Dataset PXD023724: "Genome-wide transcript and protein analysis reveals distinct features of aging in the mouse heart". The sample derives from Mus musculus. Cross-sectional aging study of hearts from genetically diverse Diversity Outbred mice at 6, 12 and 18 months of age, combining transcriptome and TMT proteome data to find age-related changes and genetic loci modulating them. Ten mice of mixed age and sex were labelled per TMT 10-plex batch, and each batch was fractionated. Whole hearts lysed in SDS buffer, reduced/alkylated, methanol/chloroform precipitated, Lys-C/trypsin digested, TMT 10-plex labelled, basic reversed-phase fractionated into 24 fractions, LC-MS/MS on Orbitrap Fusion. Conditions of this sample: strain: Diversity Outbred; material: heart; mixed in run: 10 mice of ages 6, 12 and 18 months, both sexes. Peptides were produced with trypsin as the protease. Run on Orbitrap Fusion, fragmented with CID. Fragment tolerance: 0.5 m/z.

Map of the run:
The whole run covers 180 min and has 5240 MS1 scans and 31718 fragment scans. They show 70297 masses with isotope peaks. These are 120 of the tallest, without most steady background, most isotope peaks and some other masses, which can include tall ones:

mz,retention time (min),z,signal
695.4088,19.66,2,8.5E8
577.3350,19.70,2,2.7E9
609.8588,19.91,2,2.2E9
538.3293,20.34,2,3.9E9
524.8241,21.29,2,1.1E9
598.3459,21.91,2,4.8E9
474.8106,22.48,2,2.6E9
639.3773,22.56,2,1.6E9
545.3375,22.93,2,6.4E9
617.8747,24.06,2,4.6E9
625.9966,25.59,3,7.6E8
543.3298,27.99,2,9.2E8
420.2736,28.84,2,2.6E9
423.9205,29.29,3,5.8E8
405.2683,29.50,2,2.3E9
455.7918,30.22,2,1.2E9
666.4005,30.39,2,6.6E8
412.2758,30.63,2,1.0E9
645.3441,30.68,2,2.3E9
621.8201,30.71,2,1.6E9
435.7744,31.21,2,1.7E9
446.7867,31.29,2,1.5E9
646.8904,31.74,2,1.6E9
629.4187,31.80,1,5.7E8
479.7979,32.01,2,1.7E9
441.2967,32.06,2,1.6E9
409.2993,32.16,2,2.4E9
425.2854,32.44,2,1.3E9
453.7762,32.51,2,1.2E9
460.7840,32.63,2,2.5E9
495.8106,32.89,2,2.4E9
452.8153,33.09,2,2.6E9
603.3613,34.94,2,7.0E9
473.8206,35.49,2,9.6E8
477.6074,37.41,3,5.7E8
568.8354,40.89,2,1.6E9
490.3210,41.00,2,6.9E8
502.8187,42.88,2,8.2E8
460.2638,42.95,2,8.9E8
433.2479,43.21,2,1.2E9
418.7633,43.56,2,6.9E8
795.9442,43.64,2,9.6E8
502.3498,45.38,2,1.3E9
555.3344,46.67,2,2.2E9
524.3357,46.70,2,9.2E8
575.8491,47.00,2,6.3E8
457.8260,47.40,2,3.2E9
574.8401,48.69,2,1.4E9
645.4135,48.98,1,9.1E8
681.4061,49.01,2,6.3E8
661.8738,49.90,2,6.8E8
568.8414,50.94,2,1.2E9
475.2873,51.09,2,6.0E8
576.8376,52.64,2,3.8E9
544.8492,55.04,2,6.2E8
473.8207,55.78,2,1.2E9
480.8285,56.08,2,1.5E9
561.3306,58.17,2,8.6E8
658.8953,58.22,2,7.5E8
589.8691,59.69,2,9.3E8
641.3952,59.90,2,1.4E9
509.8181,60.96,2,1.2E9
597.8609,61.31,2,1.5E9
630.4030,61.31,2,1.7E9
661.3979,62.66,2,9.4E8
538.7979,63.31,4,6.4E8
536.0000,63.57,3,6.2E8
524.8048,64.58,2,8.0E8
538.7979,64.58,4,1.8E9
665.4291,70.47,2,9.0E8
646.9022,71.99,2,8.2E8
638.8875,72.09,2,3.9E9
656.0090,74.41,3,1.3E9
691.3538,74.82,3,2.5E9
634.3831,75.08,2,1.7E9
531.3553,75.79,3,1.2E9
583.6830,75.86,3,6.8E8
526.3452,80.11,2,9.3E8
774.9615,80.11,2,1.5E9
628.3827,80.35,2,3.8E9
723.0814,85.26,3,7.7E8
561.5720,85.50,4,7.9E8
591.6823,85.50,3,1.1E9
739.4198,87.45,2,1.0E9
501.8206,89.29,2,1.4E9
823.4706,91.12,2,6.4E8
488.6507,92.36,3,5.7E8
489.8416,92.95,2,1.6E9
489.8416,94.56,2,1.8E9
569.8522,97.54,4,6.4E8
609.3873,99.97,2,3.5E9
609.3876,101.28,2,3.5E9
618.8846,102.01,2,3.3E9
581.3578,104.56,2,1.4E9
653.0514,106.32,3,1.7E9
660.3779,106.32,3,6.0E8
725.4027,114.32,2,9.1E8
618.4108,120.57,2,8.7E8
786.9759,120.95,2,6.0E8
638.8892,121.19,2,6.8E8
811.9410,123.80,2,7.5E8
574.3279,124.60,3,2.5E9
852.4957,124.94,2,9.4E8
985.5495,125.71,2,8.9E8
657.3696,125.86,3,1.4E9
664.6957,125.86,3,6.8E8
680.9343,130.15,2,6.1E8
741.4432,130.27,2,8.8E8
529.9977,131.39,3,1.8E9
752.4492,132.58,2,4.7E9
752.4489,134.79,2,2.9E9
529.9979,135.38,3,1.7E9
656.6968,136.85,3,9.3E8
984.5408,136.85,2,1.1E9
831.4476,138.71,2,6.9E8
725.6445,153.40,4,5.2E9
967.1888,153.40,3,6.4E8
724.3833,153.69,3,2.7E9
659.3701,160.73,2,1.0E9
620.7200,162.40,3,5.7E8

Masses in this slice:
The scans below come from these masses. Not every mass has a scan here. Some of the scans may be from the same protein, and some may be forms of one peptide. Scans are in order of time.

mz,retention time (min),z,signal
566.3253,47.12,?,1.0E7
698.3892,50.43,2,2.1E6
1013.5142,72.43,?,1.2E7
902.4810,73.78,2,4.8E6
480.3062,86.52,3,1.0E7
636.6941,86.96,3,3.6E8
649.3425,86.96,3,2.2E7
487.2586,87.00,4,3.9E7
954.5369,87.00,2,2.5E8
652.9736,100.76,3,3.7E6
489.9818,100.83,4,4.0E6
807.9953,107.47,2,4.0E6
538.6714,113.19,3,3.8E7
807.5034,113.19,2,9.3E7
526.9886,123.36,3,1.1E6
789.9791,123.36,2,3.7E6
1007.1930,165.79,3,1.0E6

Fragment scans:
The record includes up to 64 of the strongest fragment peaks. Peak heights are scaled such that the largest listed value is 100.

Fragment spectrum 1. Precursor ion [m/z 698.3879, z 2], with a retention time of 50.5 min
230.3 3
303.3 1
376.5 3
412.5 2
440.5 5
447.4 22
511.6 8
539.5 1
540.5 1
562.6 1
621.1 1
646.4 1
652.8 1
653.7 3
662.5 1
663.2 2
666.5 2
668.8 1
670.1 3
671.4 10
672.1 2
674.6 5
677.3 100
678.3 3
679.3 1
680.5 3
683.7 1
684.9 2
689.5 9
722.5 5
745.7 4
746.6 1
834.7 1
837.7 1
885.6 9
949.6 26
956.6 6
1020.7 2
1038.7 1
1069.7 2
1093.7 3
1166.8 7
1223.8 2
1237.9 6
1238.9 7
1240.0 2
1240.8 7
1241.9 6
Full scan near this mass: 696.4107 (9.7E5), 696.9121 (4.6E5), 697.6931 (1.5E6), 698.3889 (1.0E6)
Fragment matches: y1 376.5 | b2 440.5 | y2 447.4 | b3 511.6 | b4 674.6 | p-H2O++ 689.5 | y4 722.5 | y5 885.6 | b6 949.6 | y6 956.6 | b7 1020.7 | y7 1069.7
Likeliest peptide: [+229.1629]-PLAYC[+57.0215]DAK[+229.1629], probability 0.99

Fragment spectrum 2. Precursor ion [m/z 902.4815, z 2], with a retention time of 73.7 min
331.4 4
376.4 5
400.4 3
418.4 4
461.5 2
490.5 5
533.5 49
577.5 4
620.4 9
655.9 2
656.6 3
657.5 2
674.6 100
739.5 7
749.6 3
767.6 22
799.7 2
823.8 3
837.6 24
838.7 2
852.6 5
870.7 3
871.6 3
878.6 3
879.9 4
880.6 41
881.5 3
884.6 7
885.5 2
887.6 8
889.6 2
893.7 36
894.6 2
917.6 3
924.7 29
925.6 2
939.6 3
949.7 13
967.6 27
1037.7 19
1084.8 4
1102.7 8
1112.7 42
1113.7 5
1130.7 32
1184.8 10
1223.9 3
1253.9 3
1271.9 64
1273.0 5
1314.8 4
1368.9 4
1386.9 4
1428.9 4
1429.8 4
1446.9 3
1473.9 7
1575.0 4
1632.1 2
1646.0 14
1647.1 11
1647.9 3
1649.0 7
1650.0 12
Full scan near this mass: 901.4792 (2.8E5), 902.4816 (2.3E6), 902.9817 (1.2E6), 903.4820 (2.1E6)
Fragment matches: b1 331.4 | y1 376.4 | b2-H2O 400.4 | b2 418.4 | y2 490.5 | b3 533.5 | y3 577.5 | b4 620.4 | y4-H2O 656.6 | y4 674.6 | a5 739.5 | b5-H2O 749.6 | b5 767.6 | y5 837.6 | y5 13C 838.7 | a6 852.6 | b6 880.6 | b6 13C 881.5 | p-H2O++ 893.7 | y6 924.7 | y6 13C 925.6 | a7 939.6 | b7-H2O 949.7 | b7 967.6 | y7 1037.7 | a8 1102.7 | b8-H2O 1112.7 | b8 1130.7 | y8 1184.8 | y9-H2O 1253.9 | y9 1271.9 | y9 13C 1273.0 | b10 1314.8 | y10-H2O 1368.9 | y10 1386.9 | b11 1428.9 | b11 13C 1429.8 | y11 1473.9
Likeliest peptide: [+229.1629]-TSDSFLSYPSNK[+229.1629], probability 0.99

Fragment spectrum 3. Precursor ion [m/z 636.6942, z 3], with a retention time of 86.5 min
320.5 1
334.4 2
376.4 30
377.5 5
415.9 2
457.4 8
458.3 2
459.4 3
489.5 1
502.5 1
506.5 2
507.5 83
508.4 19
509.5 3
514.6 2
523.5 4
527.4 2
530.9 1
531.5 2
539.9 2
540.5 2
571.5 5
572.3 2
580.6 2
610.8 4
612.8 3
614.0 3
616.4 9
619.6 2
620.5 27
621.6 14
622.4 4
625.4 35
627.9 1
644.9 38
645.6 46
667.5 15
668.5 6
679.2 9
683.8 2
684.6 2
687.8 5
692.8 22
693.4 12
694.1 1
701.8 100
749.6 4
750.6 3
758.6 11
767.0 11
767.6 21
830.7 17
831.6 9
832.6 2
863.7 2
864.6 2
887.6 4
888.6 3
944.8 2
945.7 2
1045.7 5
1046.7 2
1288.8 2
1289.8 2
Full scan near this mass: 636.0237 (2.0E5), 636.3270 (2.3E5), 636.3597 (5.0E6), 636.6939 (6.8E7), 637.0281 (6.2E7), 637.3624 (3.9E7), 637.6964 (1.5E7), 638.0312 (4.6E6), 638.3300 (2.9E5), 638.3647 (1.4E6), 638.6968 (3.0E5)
Fragment matches: y1 376.4 | y1 13C 377.5 | b2 457.4 | b2 13C 458.3 | y2 507.5 | y2 13C 508.4 | b8++ 523.5 | y8++ 539.9 | b9-H2O++ 571.5 | y3 620.5 | b10++ 644.9 | b4 667.5 | b4 13C 668.5 | b11-H2O++ 692.8 | b11++ 701.8 | y4 749.6 | b12++ 767.0 | b5 830.7 | b5 13C 831.6 | y5 863.7 | b6 887.6 | b6 13C 888.6 | b7 944.8 | b8 1045.7 | b8 13C 1046.7 | b10 1288.8
Likeliest peptide: [+229.1629]-VQPIYGGTNEIMK[+229.1629], probability 0.99

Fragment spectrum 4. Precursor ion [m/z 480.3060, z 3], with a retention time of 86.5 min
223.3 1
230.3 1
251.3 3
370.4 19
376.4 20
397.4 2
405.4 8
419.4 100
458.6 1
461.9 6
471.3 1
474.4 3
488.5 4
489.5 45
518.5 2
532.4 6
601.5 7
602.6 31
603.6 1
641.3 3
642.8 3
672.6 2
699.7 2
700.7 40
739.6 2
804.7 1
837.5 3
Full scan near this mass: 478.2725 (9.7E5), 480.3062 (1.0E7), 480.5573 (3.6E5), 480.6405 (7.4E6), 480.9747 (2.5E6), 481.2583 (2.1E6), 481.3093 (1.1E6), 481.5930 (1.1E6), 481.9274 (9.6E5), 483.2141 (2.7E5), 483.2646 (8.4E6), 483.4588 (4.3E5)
Fragment matches: y4++ 370.4 | y1 376.4 | b5++ 419.4 | p-H2O+++ 474.4 | b2 488.5 | y2 489.5 | b3 601.5 | y3 602.6 | y3 13C 603.6 | b4 700.7 | y4 739.6 | b5 837.5
Likeliest peptide: [+229.1629]-EELVHLIK[+229.1629], probability 0.99

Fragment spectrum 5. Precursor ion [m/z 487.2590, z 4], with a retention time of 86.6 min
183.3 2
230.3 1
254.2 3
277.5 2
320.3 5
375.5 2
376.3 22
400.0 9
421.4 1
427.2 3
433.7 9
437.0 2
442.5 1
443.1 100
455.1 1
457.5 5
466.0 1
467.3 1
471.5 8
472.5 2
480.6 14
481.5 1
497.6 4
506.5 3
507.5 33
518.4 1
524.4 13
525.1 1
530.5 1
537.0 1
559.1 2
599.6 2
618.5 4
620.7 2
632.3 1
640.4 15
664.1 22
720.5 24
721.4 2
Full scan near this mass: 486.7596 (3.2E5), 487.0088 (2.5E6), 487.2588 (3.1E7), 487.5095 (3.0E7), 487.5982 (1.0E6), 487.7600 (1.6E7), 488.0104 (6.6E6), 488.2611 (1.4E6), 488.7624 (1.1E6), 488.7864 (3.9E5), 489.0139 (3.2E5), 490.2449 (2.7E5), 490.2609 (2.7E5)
Relative to scan 3, the neutral mass is about 37.95 Da heavier. Shared peaks include that scan's b2, y1, y2 and y3. Moved by the same mass, divided by the ion's charge: that scan's b10++ to 664.1, b11++ to 720.5.
Fragment matches: y2++ 254.2 | y1 376.3 | b2 457.5 | y2 507.5 | y3 620.7 | y9++ 640.4 | b10++ 664.1 | b11++ 720.5
Likeliest peptide: [+229.1629]-VQPIYGGTNEIMK[+229.1629] plus a calcium ion in place of two protons (+37.947 Da), site not determined, probability 0.90

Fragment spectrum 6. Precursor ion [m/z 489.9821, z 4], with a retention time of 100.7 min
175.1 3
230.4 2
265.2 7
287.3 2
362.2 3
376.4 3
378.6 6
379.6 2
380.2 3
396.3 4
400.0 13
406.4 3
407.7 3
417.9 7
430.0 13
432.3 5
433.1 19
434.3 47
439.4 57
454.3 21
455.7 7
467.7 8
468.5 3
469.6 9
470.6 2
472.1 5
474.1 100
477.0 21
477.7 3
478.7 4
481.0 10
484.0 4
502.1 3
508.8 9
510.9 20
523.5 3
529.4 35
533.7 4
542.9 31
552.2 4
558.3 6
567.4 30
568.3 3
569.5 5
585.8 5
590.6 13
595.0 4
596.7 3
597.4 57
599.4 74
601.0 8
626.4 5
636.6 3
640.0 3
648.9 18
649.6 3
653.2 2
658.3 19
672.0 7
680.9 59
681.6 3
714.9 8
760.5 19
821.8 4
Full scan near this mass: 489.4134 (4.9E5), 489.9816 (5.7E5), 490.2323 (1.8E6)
Fragment matches: y1 175.1 | a2 406.4 | y3 432.3 | b2 434.3 | y7++ 469.6 | b6++ 510.9 | y4 529.4 | y8++ 542.9 | a3 569.5 | y9-H2O++ 590.6 | b3 597.4 | y9++ 599.4 | b8++ 658.3 | y10++ 680.9 | b9++ 714.9 | b4 760.5
Likeliest peptide: [+229.1629]-GFYYLM[+15.9949]QELPQER, carrying a calcium ion in place of two protons (+37.947 Da) at an undetermined site, probability 0.90

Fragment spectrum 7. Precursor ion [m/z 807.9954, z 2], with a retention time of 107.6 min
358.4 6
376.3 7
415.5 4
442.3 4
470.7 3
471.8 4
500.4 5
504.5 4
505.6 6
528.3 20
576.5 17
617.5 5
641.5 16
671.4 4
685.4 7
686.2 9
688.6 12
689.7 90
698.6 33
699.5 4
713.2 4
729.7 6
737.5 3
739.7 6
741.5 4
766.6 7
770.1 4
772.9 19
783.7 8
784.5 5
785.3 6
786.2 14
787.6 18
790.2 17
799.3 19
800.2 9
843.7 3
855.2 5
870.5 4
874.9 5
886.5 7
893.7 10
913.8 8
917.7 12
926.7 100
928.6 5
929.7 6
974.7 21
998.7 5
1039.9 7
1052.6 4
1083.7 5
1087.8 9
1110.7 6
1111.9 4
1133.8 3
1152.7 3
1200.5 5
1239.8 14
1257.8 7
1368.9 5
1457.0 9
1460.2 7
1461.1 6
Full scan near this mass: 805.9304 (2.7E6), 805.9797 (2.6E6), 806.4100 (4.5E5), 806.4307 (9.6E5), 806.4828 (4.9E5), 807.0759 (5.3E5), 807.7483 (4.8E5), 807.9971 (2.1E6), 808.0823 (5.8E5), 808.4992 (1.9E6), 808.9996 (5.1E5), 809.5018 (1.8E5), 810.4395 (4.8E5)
Fragment matches: b2 415.5 | a3 500.4 | y2 505.6 | b3 528.3 | y3 576.5 | b4 641.5 | y4 689.7 | b5 698.6 | b5 13C 699.5 | a6 783.7 | y5-NH3 787.6 | p-H2O++ 799.3 | y6 917.7 | b7 926.7 | y7 974.7 | b8 1039.9 | y8 1087.8 | b9 1110.7 | b10 1239.8 | y10 1257.8
Likeliest peptide: [+229.1629]-QGLLGIN[+0.9840]IAEK[+229.1629], probability 0.99

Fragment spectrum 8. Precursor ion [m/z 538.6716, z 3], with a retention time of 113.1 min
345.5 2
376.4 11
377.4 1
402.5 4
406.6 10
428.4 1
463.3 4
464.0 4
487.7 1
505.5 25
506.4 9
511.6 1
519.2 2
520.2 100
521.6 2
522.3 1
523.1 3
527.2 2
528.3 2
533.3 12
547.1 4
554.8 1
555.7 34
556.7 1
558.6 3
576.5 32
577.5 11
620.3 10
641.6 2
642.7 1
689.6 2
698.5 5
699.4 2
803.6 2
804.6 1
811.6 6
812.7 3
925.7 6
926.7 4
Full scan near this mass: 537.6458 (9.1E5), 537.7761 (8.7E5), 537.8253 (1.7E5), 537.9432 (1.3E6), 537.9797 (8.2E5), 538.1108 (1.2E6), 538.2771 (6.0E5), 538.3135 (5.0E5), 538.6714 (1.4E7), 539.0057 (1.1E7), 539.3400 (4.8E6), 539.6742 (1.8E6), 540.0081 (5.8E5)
Compared with scan 7, the neutral mass is about 0.98 Da lighter. Recurring here: that scan's b4, b5, y2, y3 and y4.
Fragment matches: y1 376.4 | y1 13C 377.4 | y5++ 402.5 | b6++ 406.6 | b7++ 463.3 | y2 505.5 | y2 13C 506.4 | b8++ 520.2 | b9++ 555.7 | y3-H2O 558.6 | y3 576.5 | y3 13C 577.5 | b10++ or y10-H2O++ 620.3 | b4 641.6 | b4 13C 642.7 | y4 689.6 | b5 698.5 | b5 13C 699.4 | y5 803.6 | y5 13C 804.6 | b6 811.6 | b6 13C 812.7 | b7 925.7 | b7 13C 926.7
Likeliest peptide: [+229.1629]-QGLLGINIAEK[+229.1629], probability 0.99

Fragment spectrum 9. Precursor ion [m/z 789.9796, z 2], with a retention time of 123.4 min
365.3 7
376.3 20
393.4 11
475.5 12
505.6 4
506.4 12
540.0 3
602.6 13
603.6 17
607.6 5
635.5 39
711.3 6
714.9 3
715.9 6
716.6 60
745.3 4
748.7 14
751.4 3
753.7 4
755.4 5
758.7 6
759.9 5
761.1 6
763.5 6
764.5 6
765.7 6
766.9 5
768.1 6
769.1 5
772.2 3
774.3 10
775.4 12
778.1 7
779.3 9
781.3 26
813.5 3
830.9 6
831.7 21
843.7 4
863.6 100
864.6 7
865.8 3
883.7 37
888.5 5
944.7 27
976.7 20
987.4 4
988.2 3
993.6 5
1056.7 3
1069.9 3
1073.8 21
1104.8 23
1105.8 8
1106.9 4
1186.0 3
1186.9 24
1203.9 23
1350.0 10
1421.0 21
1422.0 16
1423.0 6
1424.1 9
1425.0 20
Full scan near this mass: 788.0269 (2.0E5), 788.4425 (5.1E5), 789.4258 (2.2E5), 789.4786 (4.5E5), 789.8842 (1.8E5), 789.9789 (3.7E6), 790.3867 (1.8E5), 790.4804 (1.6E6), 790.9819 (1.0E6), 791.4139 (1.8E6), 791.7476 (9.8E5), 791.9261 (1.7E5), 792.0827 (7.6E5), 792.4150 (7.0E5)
Fragment matches: y1 376.3 | b1 393.4 | y2 475.5 | b2 506.4 | y3 603.6 | a3 607.6 | b3 635.5 | y4 716.6 | b4 748.7 | p-H2O++ 781.3 | y5 831.7 | b5 863.6 | b5 13C 864.6 | y6 944.7 | b6 976.7 | y7-NH3 1056.7 | y7 1073.8 | b7 1104.8 | b7 13C 1105.8 | y8 1186.9 | b8 1203.9
Likeliest peptide: [+229.1629]-YLELDIQVK[+229.1629], probability 0.99

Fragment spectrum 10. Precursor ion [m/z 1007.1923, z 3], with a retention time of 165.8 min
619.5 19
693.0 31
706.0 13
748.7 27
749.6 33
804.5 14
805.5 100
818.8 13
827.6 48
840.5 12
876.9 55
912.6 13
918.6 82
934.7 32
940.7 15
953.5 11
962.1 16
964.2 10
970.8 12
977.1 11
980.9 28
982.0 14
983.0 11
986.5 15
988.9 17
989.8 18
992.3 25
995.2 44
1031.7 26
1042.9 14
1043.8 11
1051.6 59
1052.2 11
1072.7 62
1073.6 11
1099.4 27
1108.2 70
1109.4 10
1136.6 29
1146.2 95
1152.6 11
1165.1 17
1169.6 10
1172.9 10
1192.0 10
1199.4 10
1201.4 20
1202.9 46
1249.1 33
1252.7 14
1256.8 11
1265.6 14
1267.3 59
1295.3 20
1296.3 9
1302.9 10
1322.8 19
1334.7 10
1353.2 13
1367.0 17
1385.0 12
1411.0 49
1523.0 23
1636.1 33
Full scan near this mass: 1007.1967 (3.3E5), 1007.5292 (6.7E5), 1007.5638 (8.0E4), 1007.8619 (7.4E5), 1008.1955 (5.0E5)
Fragment matches: y3 619.5 | y11++ 693.0 | y4 748.7 | y12++ 749.6 | y5 805.5 | b14++ or y13-H2O++ 818.8 | y13++ 827.6 | y14++ 876.9 | y6 918.6 | y15++ 934.7 | b18++ 995.2 | y7 1031.7 | b19++ 1051.6 | y17++ 1072.7 | b20-H2O++ 1099.4 | b20++ 1108.2 | b21++ 1136.6 | y18++ 1146.2 | b10 1152.6 | b22++ 1201.4 | y19++ 1202.9 | b23-H2O++ 1256.8 | b23++ 1265.6 | y20++ 1267.3 | y21++ 1302.9 | b24++ 1322.8 | y22++ 1353.2 | y11-H2O or b12 1367.0 | y11 1385.0 | y23++ 1411.0 | b13 1523.0 | b14 1636.1
Likeliest peptide: AQDTAELFFEDVRLPANALLGEENK[+229.1629], probability 0.99

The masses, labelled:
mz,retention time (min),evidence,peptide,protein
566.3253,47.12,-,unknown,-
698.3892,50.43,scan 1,[+229.1629]-PLAYC[+57.0215]DAK[+229.1629],Anxa6
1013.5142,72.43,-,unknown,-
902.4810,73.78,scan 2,[+229.1629]-TSDSFLSYPSNK[+229.1629],Ccdc141
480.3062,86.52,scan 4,[+229.1629]-EELVHLIK[+229.1629],Ccdc141
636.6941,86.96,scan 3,[+229.1629]-VQPIYGGTNEIMK[+229.1629],Acadl
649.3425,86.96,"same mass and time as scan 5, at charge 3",[+229.1629]-VQPIYGGTNEIMK[+229.1629] with a calcium ion in place of two protons (+37.947 Da) (unlocalised),Acadl
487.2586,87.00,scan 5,[+229.1629]-VQPIYGGTNEIMK[+229.1629] + a calcium ion in place of two protons (+37.947 Da) (site open),Acadl
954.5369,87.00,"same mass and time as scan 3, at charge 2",[+229.1629]-VQPIYGGTNEIMK[+229.1629],Acadl
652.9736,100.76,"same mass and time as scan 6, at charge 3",[+229.1629]-GFYYLM[+15.9949]QELPQER + a calcium ion in place of two protons (+37.947 Da) (site open),Acadl
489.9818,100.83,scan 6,[+229.1629]-GFYYLM[+15.9949]QELPQER with a calcium ion in place of two protons (+37.947 Da) (unlocalised),Acadl
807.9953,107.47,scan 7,[+229.1629]-QGLLGIN[+0.9840]IAEK[+229.1629],Acadl
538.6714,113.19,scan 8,[+229.1629]-QGLLGINIAEK[+229.1629],Acadl
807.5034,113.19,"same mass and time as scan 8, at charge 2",[+229.1629]-QGLLGINIAEK[+229.1629],Acadl
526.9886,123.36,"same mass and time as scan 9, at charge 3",[+229.1629]-YLELDIQVK[+229.1629],Ccdc141
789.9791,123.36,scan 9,[+229.1629]-YLELDIQVK[+229.1629],Ccdc141
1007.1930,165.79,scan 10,AQDTAELFFEDVRLPANALLGEENK[+229.1629],Acadl

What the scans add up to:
- Scans 2, 4 and 9: 3 peptides of Coiled-coil domain-containing protein 141 (Ccdc141, E9Q8Q6). These scans cover residues 501-509, 797-804 and 968-979 of its 1531 residues.
- Scans 3, 5, 6, 7, 8 and 10: 4 peptides of Long-chain specific acyl-CoA dehydrogenase, mitochondrial (Acadl, P51174). These scans cover residues 96-106, 255-292 and 407-419 of its 430 residues.